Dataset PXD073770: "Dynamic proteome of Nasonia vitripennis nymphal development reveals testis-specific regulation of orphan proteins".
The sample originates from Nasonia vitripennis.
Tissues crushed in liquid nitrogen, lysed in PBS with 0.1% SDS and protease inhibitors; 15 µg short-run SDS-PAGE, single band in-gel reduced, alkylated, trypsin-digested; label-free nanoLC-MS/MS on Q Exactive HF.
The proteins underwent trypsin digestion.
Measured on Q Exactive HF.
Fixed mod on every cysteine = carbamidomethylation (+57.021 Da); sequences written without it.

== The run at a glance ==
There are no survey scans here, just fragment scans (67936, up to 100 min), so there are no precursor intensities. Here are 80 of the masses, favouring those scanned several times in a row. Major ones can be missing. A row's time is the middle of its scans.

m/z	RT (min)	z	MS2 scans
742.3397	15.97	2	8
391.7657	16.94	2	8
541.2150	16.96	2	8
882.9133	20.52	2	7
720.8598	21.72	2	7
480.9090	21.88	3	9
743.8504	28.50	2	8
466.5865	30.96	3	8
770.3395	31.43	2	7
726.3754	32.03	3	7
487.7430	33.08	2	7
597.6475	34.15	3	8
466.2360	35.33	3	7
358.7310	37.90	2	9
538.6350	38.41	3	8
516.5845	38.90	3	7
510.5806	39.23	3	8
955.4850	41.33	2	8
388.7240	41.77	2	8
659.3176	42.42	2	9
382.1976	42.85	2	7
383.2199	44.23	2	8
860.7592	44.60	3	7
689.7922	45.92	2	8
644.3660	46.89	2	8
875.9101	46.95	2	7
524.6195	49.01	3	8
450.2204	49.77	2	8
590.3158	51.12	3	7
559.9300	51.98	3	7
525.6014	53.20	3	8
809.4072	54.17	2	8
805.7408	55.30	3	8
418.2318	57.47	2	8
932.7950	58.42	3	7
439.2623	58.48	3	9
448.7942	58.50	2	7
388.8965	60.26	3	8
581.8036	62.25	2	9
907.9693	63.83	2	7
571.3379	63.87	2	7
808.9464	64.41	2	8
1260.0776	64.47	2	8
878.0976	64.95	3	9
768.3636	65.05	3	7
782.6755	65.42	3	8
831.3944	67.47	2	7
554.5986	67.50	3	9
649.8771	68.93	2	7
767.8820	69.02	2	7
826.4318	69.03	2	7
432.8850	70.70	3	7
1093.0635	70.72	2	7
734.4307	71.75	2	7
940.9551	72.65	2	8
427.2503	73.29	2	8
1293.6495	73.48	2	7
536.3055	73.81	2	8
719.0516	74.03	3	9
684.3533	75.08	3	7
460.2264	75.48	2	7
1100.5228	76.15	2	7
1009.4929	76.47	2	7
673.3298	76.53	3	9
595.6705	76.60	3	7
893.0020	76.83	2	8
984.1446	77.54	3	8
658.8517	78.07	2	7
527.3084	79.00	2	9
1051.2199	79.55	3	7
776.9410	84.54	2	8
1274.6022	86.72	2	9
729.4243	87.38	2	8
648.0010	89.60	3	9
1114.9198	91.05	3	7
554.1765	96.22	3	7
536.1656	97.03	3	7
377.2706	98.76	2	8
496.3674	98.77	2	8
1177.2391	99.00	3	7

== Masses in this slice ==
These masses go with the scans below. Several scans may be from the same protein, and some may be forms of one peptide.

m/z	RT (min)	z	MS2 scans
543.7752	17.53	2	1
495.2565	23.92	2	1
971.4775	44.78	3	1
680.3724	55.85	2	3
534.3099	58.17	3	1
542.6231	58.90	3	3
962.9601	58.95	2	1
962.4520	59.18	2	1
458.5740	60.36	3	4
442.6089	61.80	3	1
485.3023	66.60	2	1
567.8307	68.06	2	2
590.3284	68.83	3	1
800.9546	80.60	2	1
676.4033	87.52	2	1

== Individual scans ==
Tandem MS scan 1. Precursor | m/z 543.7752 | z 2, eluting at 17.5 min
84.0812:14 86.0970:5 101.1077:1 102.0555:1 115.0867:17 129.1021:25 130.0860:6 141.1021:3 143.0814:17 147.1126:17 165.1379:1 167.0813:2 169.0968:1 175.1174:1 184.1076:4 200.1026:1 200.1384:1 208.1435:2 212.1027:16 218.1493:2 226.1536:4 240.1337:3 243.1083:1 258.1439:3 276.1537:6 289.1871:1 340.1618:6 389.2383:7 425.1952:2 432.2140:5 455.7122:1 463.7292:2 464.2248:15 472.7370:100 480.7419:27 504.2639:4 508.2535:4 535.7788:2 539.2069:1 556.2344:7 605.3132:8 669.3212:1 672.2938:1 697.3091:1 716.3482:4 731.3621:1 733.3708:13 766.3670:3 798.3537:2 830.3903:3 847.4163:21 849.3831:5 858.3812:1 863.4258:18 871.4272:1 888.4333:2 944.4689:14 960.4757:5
Peaks accounted for: 84.0812 imm K-NH3; 86.0970 imm L/I; 101.1077 imm K; 102.0555 imm E; 115.0867 a(2); 129.1021 y(1)-H2O; 130.0860 y(1)-NH3; 141.1021 internal AP-CO; 143.0814 b(2); 147.1126 y(1); 169.0968 internal AP; 184.1076 internal PN-CO; 212.1027 internal PN; 240.1337 b(3); 243.1083 internal NQ; 258.1439 y(2)-H2O; 276.1537 y(2); 340.1618 internal PNQ; 389.2383 y(3); 463.7292 y(8)-H2O²⁺; 464.2248 b(5)-H2O; 472.7370 y(8)²⁺; 504.2639 y(4); 508.2535 y(9)²⁺; 556.2344 internal PNQTD; 605.3132 y(5); 669.3212 internal PNQTDI; 716.3482 y(6)-NH3; 733.3708 y(6); 830.3903 y(7)-NH3; 847.4163 y(7); 944.4689 y(8)
Candidates:
#1 AAPNQTDIEK [99%]

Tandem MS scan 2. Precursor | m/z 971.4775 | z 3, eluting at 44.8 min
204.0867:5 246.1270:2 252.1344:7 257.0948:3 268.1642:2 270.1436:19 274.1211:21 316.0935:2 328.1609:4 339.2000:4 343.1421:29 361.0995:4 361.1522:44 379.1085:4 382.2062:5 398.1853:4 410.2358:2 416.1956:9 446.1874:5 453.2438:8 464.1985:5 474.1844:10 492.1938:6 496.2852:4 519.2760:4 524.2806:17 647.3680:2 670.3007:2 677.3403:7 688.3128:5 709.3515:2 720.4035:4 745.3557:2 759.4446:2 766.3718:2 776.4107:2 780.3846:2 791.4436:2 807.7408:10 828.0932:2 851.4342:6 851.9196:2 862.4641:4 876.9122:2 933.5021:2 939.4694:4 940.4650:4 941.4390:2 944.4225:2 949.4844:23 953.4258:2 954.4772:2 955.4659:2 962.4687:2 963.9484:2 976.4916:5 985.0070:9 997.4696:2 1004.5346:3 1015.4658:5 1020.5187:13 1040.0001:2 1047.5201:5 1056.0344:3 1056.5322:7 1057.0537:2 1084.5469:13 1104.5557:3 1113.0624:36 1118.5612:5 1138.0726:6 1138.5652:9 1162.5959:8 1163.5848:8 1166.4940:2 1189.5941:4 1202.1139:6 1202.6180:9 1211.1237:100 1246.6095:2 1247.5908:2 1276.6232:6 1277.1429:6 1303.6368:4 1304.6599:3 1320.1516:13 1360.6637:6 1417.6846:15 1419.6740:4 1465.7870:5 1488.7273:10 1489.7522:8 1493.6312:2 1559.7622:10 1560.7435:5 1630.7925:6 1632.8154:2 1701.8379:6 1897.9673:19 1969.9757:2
Peaks accounted for: 246.1270 a(2); 268.1642 internal APV; 274.1211 b(2); 339.2000 internal AAPV; 343.1421 b(3)-H2O; 361.0995 internal CSM-H2O; 361.1522 b(3); 379.1085 internal CSM; 382.2062 internal PVGGA; 410.2358 internal PVAAA; 453.2438 internal PVGGAA; 464.1985 a(4); 474.1844 b(4)-H2O; 492.1938 b(4); 519.2760 y(4); 647.3680 y(5); 670.3007 b(6)-H2O; 688.3128 b(6); 709.3515 y(15)²⁺; 776.4107 y(6); 780.3846 y(17)²⁺; 851.4342 y(19)²⁺; 940.4650 y(21)-H2O²⁺; 944.4225 b(10); 949.4844 y(21)²⁺; 976.4916 y(8); 985.0070 y(22)²⁺; 997.4696 b(11)-H2O; 1015.4658 b(11); 1020.5187 y(23)²⁺; 1047.5201 y(9); 1056.0344 y(24)²⁺; 1056.5322 y(24)²⁺+i; 1084.5469 y(25)²⁺; 1104.5557 y(26)-NH3²⁺; 1113.0624 y(26)²⁺; 1118.5612 y(10); 1162.5959 y(27)²⁺; 1189.5941 y(11); 1202.1139 y(28)-H2O²⁺; 1202.6180 y(28)-NH3²⁺; 1211.1237 y(28)²⁺; 1246.6095 y(12); 1276.6232 y(29)²⁺; 1303.6368 y(13); 1320.1516 y(30)²⁺; 1360.6637 y(14); 1417.6846 y(15); 1488.7273 y(16); 1559.7622 y(17); 1630.7925 y(18); 1701.8379 y(19); 1897.9673 y(21)
Candidates:
#1 LCSMPVGGAAAPVAAAAGGGGAAAAEEKKEDK [99%]

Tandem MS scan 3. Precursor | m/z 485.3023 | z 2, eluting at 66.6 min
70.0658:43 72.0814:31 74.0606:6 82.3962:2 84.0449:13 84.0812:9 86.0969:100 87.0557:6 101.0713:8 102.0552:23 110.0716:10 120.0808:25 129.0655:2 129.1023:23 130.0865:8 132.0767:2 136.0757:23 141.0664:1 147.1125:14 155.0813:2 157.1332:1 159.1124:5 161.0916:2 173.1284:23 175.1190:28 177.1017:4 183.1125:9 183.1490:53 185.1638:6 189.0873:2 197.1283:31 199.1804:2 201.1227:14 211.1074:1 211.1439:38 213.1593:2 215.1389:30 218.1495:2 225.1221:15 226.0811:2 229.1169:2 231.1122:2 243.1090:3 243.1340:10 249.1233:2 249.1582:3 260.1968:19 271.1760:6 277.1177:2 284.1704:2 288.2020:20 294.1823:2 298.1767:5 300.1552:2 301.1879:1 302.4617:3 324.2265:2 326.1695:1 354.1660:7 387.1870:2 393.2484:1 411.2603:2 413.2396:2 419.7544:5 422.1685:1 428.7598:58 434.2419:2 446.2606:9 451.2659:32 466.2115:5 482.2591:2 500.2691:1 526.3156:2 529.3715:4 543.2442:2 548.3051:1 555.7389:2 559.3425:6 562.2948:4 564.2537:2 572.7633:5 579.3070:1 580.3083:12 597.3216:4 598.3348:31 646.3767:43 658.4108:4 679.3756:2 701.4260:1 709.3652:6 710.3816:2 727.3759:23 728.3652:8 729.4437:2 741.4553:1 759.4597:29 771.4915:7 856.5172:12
Peaks accounted for: 70.0658 imm P; 84.0449 imm E-H2O; 84.0812 imm K-NH3; 86.0969 imm L/I; 102.0552 imm E; 129.1023 y(1)-H2O; 130.0865 y(1)-NH3; 147.1125 y(1); 173.1284 internal LS-CO; 183.1125 internal LS-H2O; 183.1490 a(2); 201.1227 internal LS; 211.1439 b(2); 215.1389 internal EL-CO; 225.1221 internal EL-H2O; 243.1340 internal EL; 260.1968 y(2); 298.1767 internal PLS; 300.1552 internal LGE; 324.2265 b(3); 387.1870 internal SLGE; 393.2484 b(4)-H2O; 411.2603 b(4); 413.2396 internal LGEL; 419.7544 y(8)-H2O²⁺; 428.7598 y(8)²⁺; 446.2606 y(4); 559.3425 y(5); 597.3216 internal PLSLGE; 646.3767 y(6); 741.4553 y(7)-H2O; 759.4597 y(7); 856.5172 y(8)
Candidates:
#1 LPLSLGELK [99%]

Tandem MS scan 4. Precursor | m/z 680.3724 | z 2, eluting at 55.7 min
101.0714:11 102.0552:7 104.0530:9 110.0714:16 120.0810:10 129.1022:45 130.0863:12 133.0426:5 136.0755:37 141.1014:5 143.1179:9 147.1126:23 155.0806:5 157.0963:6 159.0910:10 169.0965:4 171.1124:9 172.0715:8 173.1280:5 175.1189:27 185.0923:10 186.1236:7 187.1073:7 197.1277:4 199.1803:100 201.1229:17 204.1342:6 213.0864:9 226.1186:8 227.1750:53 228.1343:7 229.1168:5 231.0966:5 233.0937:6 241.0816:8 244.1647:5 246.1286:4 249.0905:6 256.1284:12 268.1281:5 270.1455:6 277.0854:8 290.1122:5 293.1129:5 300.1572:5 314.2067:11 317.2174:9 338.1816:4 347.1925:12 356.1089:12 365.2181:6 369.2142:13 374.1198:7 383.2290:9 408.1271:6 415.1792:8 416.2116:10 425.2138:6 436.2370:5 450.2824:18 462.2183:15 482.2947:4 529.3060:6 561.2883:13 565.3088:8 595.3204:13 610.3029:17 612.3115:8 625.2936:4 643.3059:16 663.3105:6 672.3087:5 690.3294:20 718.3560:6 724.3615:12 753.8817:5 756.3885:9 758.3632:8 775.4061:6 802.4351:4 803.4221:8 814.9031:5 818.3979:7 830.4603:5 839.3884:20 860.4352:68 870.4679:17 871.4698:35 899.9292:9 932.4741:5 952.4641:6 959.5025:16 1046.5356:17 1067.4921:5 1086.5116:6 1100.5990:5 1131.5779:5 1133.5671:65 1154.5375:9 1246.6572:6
Peaks accounted for: 102.0552 imm E; 129.1022 y(1)-H2O; 130.0863 y(1)-NH3; 147.1126 y(1); 199.1803 a(2); 227.1750 b(2); 300.1572 internal GIE; 314.2067 b(3); 347.1925 y(3); 383.2290 b(4)-H2O; 415.1792 internal EVDA; 462.2183 y(4); 482.2947 b(5)-H2O; 561.2883 y(5); 690.3294 y(6); 860.4352 y(8); 959.5025 y(9); 1046.5356 y(10); 1133.5671 y(11); 1246.6572 y(12)
Candidates:
#1 ILSSVGIEVDAEK [99%]

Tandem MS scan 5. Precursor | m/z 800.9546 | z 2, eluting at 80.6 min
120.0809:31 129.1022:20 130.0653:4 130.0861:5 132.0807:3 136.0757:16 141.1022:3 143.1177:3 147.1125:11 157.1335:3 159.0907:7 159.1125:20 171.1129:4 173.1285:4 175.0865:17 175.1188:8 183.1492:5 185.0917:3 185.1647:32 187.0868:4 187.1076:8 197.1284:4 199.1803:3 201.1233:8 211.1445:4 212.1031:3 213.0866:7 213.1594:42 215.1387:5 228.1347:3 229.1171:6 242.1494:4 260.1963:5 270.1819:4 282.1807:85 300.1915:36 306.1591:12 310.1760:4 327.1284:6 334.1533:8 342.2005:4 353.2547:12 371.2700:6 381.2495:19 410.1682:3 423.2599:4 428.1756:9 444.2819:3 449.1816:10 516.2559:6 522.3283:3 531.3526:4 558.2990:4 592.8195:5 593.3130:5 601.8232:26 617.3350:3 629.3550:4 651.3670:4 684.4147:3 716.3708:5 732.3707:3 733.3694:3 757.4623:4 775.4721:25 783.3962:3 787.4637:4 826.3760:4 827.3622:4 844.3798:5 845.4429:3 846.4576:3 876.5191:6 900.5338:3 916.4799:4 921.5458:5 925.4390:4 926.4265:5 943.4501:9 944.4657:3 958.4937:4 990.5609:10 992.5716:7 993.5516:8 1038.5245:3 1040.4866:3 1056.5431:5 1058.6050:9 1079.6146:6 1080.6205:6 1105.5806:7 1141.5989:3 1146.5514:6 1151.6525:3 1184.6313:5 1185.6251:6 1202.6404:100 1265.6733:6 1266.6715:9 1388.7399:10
Peaks accounted for: 120.0809 imm F; 129.1022 y(1)-H2O; 130.0861 y(1)-NH3; 143.1177 internal AV-CO; 147.1125 y(1); 159.1125 internal SV-CO; 171.1129 internal AV; 173.1285 internal LS-CO; 185.0917 internal PD-CO; 185.1647 a(2); 187.1076 internal SV; 197.1284 internal VP; 201.1233 internal LS; 213.0866 internal PD; 213.1594 b(2); 260.1963 y(2); 282.1807 b(3)-H2O; 300.1915 b(3); 327.1284 internal PDN; 381.2495 b(4)-H2O; 428.1756 internal PDNT; 531.3526 y(5); 592.8195 y(11)-H2O²⁺; 593.3130 y(11)-NH3²⁺; 601.8232 y(11)²⁺; 757.4623 y(7)-H2O; 775.4721 y(7); 876.5191 y(8); 990.5609 y(9); 1105.5806 y(10); 1184.6313 y(11)-H2O; 1185.6251 y(11)-H2O+i; 1202.6404 y(11); 1388.7399 y(13)
Candidates:
#1 VLSVPDNTPFTAVLK [99%]

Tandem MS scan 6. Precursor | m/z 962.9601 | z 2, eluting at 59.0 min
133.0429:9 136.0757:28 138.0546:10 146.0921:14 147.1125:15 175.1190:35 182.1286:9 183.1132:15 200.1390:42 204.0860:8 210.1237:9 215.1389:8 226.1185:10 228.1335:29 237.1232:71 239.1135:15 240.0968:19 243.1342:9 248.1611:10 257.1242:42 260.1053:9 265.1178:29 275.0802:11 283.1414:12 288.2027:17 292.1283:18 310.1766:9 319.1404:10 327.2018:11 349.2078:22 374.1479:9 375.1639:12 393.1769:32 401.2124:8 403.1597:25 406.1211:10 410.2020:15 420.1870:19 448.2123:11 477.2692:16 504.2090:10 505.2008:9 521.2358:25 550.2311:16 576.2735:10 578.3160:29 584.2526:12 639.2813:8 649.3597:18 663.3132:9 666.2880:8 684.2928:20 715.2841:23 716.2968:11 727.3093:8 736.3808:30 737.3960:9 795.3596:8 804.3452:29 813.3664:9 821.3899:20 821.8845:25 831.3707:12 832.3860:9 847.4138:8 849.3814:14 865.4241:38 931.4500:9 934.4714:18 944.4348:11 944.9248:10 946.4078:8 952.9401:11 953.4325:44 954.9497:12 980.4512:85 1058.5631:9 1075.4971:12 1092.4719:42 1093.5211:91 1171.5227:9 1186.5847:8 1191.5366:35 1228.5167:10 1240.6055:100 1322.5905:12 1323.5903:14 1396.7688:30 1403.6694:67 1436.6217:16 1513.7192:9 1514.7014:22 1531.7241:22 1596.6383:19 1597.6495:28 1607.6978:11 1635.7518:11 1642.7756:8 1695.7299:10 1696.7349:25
Peaks accounted for: 136.0757 imm Y; 147.1125 y(1); 237.1232 a(2); 248.1611 y(2); 257.1242 internal QQ; 265.1178 b(2); 292.1283 internal YQ; 349.2078 y(3); 375.1639 b(3)-H2O; 393.1769 b(3); 420.1870 internal YQQ; 477.2692 y(4); 504.2090 b(4)-NH3; 521.2358 b(4); 578.3160 y(5); 666.2880 b(5)-H2O; 684.2928 b(5); 736.3808 y(7); 821.3899 y(14)-H2O²⁺; 821.8845 y(14)-NH3²⁺; 831.3707 b(6); 847.4138 y(8)-H2O; 865.4241 y(8); 980.4512 y(9); 1240.6055 y(11); 1403.6694 y(12); 1513.7192 y(13)-H2O; 1514.7014 y(13)-NH3; 1531.7241 y(13); 1642.7756 y(14)-NH3
Candidates:
#1 TYQQYFLDESATQTTK at M+1 [99%]

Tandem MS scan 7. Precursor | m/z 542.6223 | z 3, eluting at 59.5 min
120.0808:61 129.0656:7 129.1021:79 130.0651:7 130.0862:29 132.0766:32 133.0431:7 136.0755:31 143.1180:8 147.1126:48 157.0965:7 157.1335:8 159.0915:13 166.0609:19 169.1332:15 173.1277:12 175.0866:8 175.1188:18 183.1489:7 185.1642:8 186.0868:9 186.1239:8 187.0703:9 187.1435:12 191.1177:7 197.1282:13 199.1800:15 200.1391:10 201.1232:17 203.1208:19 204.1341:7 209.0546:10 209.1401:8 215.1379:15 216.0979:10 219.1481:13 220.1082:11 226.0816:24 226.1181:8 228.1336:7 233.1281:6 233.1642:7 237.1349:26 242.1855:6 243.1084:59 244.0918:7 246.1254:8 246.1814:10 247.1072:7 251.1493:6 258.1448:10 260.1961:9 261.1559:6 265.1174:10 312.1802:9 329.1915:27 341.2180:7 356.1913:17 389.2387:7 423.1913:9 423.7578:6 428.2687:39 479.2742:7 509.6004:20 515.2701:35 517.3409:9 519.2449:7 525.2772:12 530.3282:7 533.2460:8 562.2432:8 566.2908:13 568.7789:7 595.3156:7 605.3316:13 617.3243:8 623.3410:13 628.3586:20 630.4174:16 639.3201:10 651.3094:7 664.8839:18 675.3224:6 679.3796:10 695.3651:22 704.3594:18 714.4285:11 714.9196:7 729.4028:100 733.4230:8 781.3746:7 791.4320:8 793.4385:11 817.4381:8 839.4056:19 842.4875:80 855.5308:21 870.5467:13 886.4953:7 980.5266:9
Peaks accounted for: 129.1021 y(1)-H2O; 130.0862 y(1)-NH3; 147.1126 y(1); 209.1401 a(2); 237.1349 b(2); 246.1814 y(2); 423.1913 b(4); 423.7578 y(7)²⁺; 479.2742 y(8)-H2O²⁺; 509.6004 y(13)³⁺; 568.7789 b(10)²⁺; 605.3316 y(5); 651.3094 b(6); 695.3651 y(12)²⁺; 733.4230 y(6)
Candidates:
#1 VHGELDELKDIMVK [90%]
Likely also present: NQITLWGPR, charge 2, m/z 542.80; its peaks: 175.1188 y(1); 243.1084 b(2); 329.1915 y(3); 356.1913 b(3); 515.2701 y(4); 628.3586 y(5); 729.4028 y(6); 842.4875 y(7)

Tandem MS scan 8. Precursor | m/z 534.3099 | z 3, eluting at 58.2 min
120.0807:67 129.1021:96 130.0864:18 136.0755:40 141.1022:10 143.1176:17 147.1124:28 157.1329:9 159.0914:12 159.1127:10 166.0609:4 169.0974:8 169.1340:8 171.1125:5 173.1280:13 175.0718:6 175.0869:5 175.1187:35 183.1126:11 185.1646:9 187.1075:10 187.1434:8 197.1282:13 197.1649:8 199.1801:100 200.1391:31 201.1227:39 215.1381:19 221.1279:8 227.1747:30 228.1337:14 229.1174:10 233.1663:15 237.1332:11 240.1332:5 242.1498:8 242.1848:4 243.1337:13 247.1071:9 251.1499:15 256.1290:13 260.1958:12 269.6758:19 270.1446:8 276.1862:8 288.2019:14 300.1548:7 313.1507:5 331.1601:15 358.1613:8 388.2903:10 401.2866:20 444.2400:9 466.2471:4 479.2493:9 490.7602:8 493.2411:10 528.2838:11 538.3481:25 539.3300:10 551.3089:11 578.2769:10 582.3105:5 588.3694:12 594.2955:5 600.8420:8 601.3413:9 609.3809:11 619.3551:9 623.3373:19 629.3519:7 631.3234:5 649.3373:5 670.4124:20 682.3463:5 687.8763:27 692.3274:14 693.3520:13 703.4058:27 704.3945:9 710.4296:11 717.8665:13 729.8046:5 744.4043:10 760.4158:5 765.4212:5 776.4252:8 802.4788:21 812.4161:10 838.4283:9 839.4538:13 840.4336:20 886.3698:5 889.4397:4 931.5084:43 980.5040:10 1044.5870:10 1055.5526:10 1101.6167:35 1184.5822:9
Relative to scan 4, this peptide measures about 241.18 Da heavier. Shared peaks include that scan's b(2) and y(1). Shifted by that mass: that scan's y(3) to 588.3694 (y(5) here), y(6) to 931.5084 (y(8) here), y(8) to 1101.6167 (y(10) here).
Peaks accounted for: 129.1021 y(1)-H2O; 130.0864 y(1)-NH3; 147.1124 y(1); 199.1801 a(2); 227.1747 b(2); 242.1848 y(2)-H2O; 260.1958 y(2); 300.1548 internal GIE; 331.1601 internal SSVG; 388.2903 y(3); 551.3089 y(10)²⁺; 588.3694 y(5); 600.8420 y(11)²⁺; 601.3413 y(11)²⁺+i; 670.4124 b(7); 687.8763 y(13)²⁺; 931.5084 y(8); 1044.5870 y(9); 1101.6167 y(10)
Candidates:
#1 ILSSVGIEVDAEKLK [99%]

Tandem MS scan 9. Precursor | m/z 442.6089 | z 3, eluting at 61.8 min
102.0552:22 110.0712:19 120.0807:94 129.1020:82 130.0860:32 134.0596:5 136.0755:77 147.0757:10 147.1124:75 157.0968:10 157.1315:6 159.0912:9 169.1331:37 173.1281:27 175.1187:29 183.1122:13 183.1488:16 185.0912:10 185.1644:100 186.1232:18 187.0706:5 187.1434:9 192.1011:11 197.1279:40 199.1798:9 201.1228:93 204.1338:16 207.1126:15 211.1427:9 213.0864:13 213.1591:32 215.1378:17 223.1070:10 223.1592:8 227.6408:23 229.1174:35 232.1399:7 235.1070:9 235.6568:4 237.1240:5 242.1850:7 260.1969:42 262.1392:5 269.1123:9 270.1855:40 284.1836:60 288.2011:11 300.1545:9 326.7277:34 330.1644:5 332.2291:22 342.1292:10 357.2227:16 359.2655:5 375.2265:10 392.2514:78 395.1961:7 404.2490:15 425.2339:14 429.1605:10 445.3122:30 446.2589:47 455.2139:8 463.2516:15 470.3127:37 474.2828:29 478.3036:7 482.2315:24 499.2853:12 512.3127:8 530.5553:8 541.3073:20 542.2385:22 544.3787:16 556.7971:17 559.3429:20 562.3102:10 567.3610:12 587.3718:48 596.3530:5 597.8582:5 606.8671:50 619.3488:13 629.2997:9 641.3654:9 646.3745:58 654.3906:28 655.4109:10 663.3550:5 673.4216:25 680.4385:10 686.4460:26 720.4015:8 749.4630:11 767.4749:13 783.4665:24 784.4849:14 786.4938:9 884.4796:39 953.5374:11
Relative to scan 3, the neutral mass is about 356.21 Da heavier. The peaks in common include that scan's y(1), y(2), y(4), y(5) and y(6). Shifted by that mass, divided by the ion's charge: that scan's b(2) to 567.3610 (b(5) here), b(3) to 680.4385 (b(6) here), b(4) to 767.4749 (b(7) here), y(8)²⁺ to 606.8671 (y(11)²⁺ here).
Peaks accounted for: 102.0552 imm E; 129.1020 y(1)-H2O; 130.0860 y(1)-NH3; 147.1124 y(1); 173.1281 a(2); 183.1122 b(2)-H2O; 201.1228 b(2); 235.6568 b(4)²⁺; 242.1850 y(2)-H2O; 260.1969 y(2); 284.1836 b(5)²⁺; 300.1545 internal LGE; 357.2227 b(3); 446.2589 y(4); 559.3429 y(5); 567.3610 b(5); 597.8582 y(11)-H2O²⁺; 606.8671 y(11)²⁺; 646.3745 y(6); 680.4385 b(6); 749.4630 b(7)-H2O; 767.4749 b(7)
Candidates:
#1 ISRLPLSLGELK [99%]
Likely also present: VLDLTELHSLGK, charge 3, m/z 442.25; its peaks: 204.1338 y(2); 213.1591 b(2); 404.2490 y(4); 541.3073 y(5); 654.3906 y(6); 884.4796 y(8)

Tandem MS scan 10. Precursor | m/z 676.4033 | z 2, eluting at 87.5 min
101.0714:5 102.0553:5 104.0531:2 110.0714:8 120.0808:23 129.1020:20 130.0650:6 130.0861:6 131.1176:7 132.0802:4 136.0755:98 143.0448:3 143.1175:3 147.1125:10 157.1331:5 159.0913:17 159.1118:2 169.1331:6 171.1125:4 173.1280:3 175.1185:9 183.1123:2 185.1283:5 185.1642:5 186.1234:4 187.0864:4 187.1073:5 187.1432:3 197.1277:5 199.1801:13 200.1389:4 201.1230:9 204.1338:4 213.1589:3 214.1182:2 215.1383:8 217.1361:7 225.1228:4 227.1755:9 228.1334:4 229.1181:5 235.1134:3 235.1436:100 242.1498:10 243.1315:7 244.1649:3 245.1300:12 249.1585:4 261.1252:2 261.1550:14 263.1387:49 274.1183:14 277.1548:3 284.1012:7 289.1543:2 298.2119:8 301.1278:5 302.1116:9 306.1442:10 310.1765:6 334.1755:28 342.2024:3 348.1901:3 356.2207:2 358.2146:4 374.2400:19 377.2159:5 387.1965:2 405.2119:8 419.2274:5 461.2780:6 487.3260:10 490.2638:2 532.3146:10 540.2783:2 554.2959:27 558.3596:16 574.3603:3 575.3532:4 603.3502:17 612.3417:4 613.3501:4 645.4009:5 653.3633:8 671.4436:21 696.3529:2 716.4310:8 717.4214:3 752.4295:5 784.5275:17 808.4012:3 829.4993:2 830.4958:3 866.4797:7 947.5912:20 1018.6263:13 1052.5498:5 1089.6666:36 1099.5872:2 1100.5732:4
Peaks accounted for: 129.1020 y(1)-H2O; 130.0861 y(1)-NH3; 136.0755 imm Y; 143.1175 internal VA-CO; 147.1125 y(1); 157.1331 internal LA-CO; 171.1125 internal VA; 185.1283 internal LA; 186.1234 y(2)-H2O; 187.1073 y(2)-NH3; 199.1801 internal LL-CO; 204.1338 y(2); 227.1755 internal LL; 228.1334 internal LGG; 235.1436 a(2); 242.1498 internal VAA; 245.1300 b(2)-H2O; 249.1585 internal YL-CO; 261.1550 y(3); 263.1387 b(2); 277.1548 internal YL; 298.2119 internal LLA; 306.1442 internal AAY; 334.1755 b(3); 348.1901 internal AYL; 374.2400 y(4); 377.2159 a(4); 405.2119 b(4); 419.2274 internal AAYL; 461.2780 internal AYLL; 487.3260 y(5); 558.3596 y(6); 671.4436 y(7); 784.5275 y(8); 947.5912 y(9); 1018.6263 y(10); 1089.6666 y(11)
Candidates:
#1 YVAAYLLAILGGK [99%]
Likely also present: DWWNVVPFYK, charge 2, m/z 677.34; its peaks: 302.1116 b(2); 310.1765 y(2); 554.2959 y(4); 653.3633 y(5); 752.4295 y(6); 866.4797 y(7); 1052.5498 y(8)

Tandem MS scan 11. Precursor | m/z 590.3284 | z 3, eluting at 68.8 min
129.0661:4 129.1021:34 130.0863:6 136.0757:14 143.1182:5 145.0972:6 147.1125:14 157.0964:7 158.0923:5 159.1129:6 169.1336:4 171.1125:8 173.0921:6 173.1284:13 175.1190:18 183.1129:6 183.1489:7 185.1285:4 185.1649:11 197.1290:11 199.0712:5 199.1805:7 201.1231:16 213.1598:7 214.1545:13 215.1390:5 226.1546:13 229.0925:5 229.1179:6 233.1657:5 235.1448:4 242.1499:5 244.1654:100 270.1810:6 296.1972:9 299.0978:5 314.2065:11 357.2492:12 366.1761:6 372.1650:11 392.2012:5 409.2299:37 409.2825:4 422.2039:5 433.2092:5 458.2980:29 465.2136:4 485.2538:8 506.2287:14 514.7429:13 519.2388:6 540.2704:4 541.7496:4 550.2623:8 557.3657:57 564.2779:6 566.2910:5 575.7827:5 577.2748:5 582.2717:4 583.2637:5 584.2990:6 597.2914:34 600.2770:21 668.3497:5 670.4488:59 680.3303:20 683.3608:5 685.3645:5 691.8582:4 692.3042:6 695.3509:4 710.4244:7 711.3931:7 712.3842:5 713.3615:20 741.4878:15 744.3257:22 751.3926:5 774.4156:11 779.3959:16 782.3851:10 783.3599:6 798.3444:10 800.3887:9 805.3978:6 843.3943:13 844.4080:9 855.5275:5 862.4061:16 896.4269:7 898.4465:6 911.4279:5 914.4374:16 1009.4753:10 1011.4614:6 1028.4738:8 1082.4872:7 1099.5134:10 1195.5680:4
Peaks accounted for: 129.1021 y(1)-H2O; 130.0863 y(1)-NH3; 147.1125 y(1); 173.1284 internal LS-CO; 183.1129 internal LS-H2O; 185.1285 internal AL; 185.1649 internal LV-CO; 197.1290 internal TL-H2O; 201.1231 internal LS; 213.1598 internal LV; 215.1390 internal TL; 226.1546 y(2)-H2O; 229.0925 internal NN; 229.1179 internal LD; 244.1654 y(2); 270.1810 y(5)-H2O²⁺; 296.1972 internal LVT-H2O; 314.2065 internal LVT; 357.2492 y(3); 366.1761 internal HLD; 372.1650 b(3); 458.2980 y(4); 485.2538 b(4); 506.2287 b(9)-NH3²⁺; 514.7429 b(9)²⁺; 541.7496 b(10)-NH3²⁺; 550.2623 b(10)²⁺; 557.3657 y(5); 582.2717 b(5)-H2O; 600.2770 b(5); 670.4488 y(6); 685.3645 a(6); 695.3509 b(6)-H2O; 713.3615 b(6); 741.4878 y(7); 782.3851 b(7)-H2O; 800.3887 b(7); 855.5275 y(8); 896.4269 b(8)-H2O; 914.4374 b(8); 1011.4614 b(9)-NH3; 1028.4738 b(9); 1082.4872 b(10)-NH3; 1099.5134 b(10); 1195.5680 b(11)-NH3
Candidates:
#1 FSHLDLSNNALVTLPK [90%]
Likely also present: TAFGLDWSER, charge 2, m/z 591.28; its peaks: 173.0921 b(2); 175.1190 y(1); 577.2748 y(4); 692.3042 y(5); 862.4061 y(7); 1009.4753 y(8)

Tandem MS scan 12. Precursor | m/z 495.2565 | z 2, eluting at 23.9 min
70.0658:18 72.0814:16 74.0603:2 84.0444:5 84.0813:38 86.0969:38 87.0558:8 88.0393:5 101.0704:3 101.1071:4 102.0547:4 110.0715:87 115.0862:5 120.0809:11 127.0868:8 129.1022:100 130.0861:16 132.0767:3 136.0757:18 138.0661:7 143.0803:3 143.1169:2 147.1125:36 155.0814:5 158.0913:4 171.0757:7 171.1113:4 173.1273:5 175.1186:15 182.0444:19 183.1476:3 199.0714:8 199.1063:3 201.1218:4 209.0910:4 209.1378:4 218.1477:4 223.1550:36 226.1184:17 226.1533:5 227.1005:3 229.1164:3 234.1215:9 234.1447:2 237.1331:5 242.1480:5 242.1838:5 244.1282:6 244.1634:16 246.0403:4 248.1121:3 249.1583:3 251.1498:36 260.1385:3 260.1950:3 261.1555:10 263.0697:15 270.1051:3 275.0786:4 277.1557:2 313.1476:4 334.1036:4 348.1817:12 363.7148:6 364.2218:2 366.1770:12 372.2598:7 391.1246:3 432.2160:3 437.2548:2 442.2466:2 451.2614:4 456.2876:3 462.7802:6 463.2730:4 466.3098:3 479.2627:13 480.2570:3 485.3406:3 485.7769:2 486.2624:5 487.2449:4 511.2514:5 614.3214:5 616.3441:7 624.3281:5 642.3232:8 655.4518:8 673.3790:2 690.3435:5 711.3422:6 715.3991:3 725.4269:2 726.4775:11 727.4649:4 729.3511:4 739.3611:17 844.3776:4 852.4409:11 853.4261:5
Peaks accounted for: 84.0813 imm K-NH3; 86.0969 imm L/I; 87.0558 imm N; 88.0393 imm D; 101.1071 imm K; 110.0715 imm H; 129.1022 y(1)-H2O; 130.0861 y(1)-NH3; 136.0757 imm Y; 147.1125 y(1); 223.1550 a(2); 244.1282 y(2)-NH3; 251.1498 b(2); 261.1555 y(2); 366.1770 b(3); 479.2627 b(4); 511.2514 y(4); 624.3281 y(5); 642.3232 b(5); 711.3422 b(6)-H2O; 729.3511 b(6); 739.3611 y(6); 852.4409 y(7)
Candidates:
#1 HLDLYSNK [99%]

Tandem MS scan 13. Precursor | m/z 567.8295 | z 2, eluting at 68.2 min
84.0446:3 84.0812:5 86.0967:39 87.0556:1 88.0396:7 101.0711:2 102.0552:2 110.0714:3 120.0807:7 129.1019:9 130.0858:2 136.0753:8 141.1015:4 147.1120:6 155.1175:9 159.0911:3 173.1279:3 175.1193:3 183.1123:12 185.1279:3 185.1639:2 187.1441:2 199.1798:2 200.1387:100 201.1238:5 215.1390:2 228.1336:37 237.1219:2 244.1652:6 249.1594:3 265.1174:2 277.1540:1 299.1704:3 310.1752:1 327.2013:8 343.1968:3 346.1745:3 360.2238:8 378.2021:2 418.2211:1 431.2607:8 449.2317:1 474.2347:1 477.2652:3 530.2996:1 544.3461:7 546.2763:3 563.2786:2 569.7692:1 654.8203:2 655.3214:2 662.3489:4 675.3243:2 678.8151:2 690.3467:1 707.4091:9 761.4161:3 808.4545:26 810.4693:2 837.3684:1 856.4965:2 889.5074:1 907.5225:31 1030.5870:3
Peaks accounted for: 84.0812 imm K-NH3; 86.0967 imm L/I; 87.0556 a(1); 129.1019 y(1)-H2O; 130.0858 y(1)-NH3; 136.0753 imm Y; 147.1120 y(1); 173.1279 internal VT-CO; 183.1123 internal VT-H2O; 185.1279 internal LA; 200.1387 a(2); 201.1238 internal VT; 228.1336 b(2); 237.1219 internal TY-CO; 249.1594 internal YL-CO; 265.1174 internal TY; 277.1540 internal YL; 299.1704 internal LAN; 310.1752 b(3)-NH3; 327.2013 b(3); 343.1968 y(3)-NH3; 360.2238 y(3); 378.2021 internal TYL; 431.2607 y(4); 544.3461 y(5); 707.4091 y(6); 808.4545 y(7); 889.5074 y(8)-H2O; 907.5225 y(8)
Candidates:
#1 NIVTYLANVK [99%]

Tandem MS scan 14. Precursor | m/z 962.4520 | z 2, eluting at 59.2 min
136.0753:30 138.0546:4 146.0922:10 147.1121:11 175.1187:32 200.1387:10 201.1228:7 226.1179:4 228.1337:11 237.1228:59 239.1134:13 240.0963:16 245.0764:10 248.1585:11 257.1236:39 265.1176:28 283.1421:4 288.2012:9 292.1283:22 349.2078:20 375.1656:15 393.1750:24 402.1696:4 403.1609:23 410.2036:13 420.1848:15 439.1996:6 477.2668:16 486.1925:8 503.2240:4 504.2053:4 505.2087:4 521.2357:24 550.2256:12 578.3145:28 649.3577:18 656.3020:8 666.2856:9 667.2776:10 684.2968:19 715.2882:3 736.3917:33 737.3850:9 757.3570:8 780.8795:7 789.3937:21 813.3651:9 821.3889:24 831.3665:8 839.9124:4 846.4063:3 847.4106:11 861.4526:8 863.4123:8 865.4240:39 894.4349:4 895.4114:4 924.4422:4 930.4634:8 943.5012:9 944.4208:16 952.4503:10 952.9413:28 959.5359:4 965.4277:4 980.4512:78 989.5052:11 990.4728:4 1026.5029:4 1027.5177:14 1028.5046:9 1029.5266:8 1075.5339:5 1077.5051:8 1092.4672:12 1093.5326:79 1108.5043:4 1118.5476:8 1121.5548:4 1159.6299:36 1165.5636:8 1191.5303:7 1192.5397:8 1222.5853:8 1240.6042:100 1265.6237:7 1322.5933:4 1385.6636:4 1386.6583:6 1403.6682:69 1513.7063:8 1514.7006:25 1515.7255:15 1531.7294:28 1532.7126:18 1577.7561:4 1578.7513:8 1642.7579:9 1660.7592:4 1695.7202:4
Peaks accounted for: 136.0753 imm Y; 147.1121 y(1); 237.1228 a(2); 245.0764 internal DE; 248.1585 y(2); 257.1236 internal QQ; 265.1176 b(2); 292.1283 internal YQ; 349.2078 y(3); 375.1656 b(3)-H2O; 393.1750 b(3); 420.1848 internal YQQ; 439.1996 internal QYF; 477.2668 y(4); 503.2240 b(4)-H2O; 504.2053 b(4)-NH3; 521.2357 b(4); 578.3145 y(5); 649.3577 y(6); 656.3020 a(5); 666.2856 b(5)-H2O; 667.2776 b(5)-NH3; 684.2968 b(5); 757.3570 y(13)-H2O²⁺; 821.3889 y(14)-H2O²⁺; 831.3665 b(6); 847.4106 y(8)-H2O; 865.4240 y(8); 980.4512 y(9); 1075.5339 y(10)-H2O; 1093.5326 y(10); 1222.5853 y(11)-H2O; 1240.6042 y(11); 1385.6636 y(12)-H2O; 1403.6682 y(12); 1513.7063 y(13)-H2O; 1514.7006 y(13)-NH3; 1531.7294 y(13); 1642.7579 y(14)-NH3
Candidates:
#1 TYQQYFLDESATQTTK [99%]

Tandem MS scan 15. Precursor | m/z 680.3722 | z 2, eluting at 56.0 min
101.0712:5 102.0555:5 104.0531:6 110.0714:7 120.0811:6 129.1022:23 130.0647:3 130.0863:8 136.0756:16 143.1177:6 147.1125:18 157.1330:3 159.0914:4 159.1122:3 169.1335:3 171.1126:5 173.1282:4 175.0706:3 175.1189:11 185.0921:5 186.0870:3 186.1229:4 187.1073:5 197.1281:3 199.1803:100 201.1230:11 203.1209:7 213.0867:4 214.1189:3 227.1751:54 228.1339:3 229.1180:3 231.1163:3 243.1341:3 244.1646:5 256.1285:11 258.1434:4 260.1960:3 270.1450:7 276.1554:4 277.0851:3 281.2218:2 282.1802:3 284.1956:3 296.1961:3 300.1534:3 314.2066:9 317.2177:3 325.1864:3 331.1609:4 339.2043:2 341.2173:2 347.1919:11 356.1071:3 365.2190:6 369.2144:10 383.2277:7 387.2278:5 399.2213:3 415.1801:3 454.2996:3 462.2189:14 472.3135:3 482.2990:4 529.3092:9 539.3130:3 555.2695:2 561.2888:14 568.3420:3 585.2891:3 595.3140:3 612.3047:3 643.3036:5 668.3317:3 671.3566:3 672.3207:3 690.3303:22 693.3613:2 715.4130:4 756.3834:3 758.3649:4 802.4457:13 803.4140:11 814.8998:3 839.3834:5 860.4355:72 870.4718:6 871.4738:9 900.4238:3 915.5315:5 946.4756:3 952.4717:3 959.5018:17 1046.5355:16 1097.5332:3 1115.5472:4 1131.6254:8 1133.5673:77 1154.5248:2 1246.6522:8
Same precursor as scan 4 and at about the same time. Shared peaks include scan 4's y(4), y(5), y(6), y(8), y(9), y(10), y(11) and y(12).
Peaks accounted for: 102.0555 imm E; 129.1022 y(1)-H2O; 130.0863 y(1)-NH3; 143.1177 internal GI-CO; 147.1125 y(1); 159.1122 internal SV-CO; 171.1126 internal GI; 173.1282 internal LS-CO; 175.0706 internal SS; 187.1073 internal SV; 199.1803 a(2); 201.1230 internal LS; 227.1751 b(2); 229.1180 internal EV; 243.1341 internal IE; 258.1434 y(2)-H2O; 276.1554 y(2); 296.1961 b(3)-H2O; 300.1534 internal GIE; 314.2066 b(3); 331.1609 internal SSVG; 347.1919 y(3); 383.2277 b(4)-H2O; 399.2213 internal VGIE; 415.1801 internal EVDA; 462.2189 y(4); 482.2990 b(5)-H2O; 539.3130 b(6)-H2O; 561.2888 y(5); 672.3207 y(6)-H2O; 690.3303 y(6); 803.4140 y(7); 860.4355 y(8); 959.5018 y(9); 1046.5355 y(10); 1115.5472 y(11)-H2O; 1133.5673 y(11); 1246.6522 y(12)
Candidates:
#1 ILSSVGIEVDAEK [99%]

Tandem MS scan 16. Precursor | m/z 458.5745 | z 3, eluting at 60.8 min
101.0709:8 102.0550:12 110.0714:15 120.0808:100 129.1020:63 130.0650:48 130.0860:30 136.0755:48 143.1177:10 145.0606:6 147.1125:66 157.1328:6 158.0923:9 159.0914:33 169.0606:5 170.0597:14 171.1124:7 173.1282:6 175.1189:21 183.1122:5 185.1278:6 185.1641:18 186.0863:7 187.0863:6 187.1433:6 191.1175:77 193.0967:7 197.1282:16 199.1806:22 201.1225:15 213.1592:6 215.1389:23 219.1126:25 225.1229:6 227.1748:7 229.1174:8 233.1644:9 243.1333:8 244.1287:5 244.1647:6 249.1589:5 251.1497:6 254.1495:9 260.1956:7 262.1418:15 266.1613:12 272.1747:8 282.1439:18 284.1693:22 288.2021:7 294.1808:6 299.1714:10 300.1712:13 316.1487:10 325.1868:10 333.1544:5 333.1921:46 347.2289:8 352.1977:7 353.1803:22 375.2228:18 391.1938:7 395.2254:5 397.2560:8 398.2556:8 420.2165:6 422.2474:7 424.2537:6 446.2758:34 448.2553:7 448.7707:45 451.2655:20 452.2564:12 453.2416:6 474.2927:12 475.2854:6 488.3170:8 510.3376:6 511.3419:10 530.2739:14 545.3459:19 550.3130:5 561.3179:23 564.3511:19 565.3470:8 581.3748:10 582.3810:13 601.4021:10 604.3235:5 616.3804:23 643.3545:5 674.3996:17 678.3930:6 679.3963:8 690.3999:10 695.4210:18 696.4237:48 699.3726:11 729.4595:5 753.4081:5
Peaks accounted for: none made
Candidates: unassigned

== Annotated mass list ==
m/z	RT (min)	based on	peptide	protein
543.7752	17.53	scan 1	AAPNQTDIEK	Large ribosomal subunit protein P2 (A0A7M7R037)
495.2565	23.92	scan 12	HLDLYSNK	Leucine-rich repeat-containing protein 59 (A0A7M7QAT9)
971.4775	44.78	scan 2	LCSMPVGGAAAPVAAAAGGGGAAAAEEKKEDK	Large ribosomal subunit protein P2 (A0A7M7R037)
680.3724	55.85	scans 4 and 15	ILSSVGIEVDAEK	Large ribosomal subunit protein P2 (A0A7M7R037)
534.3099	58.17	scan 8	ILSSVGIEVDAEKLK	Large ribosomal subunit protein P2 (A0A7M7R037)
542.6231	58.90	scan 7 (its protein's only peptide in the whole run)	VHGELDELKDIMVK	Vesicle-associated membrane protein 7 (A0A7M7H219) (rests on one peptide)
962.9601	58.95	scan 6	TYQQYFLDESATQTTK at M+1	Leucine-rich repeat-containing protein 59 (A0A7M7QAT9)
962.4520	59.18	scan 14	TYQQYFLDESATQTTK	Leucine-rich repeat-containing protein 59 (A0A7M7QAT9)
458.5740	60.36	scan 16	unknown	-
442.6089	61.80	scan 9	ISRLPLSLGELK	Leucine-rich repeat-containing protein 59 (A0A7M7QAT9)
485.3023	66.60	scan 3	LPLSLGELK	Leucine-rich repeat-containing protein 59 (A0A7M7QAT9)
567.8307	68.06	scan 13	NIVTYLANVK	Leucine-rich repeat-containing protein 59 (A0A7M7QAT9)
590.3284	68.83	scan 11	FSHLDLSNNALVTLPK	Leucine-rich repeat-containing protein 59 (A0A7M7QAT9)
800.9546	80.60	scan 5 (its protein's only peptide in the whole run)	VLSVPDNTPFTAVLK	Ubiquitin-fold modifier 1 (A0A7M7GDB5) (rests on one peptide)
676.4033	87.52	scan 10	YVAAYLLAILGGK	Large ribosomal subunit protein P2 (A0A7M7R037)

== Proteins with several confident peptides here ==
- Scans 1, 2, 4, 8, 10 and 15: 5 peptides of Large ribosomal subunit protein P2 (100118234, A0A7M7R037). These scans cover residues 3-40 and 62-93 of its 113 residues.
- Scans 3, 6, 9, 11, 12, 13 and 14: 6 peptides of Leucine-rich repeat-containing protein 59 (A0A7M7QAT9). These scans cover residues 40-55, 88-107, 142-151 and 316-331 of its 333 residues.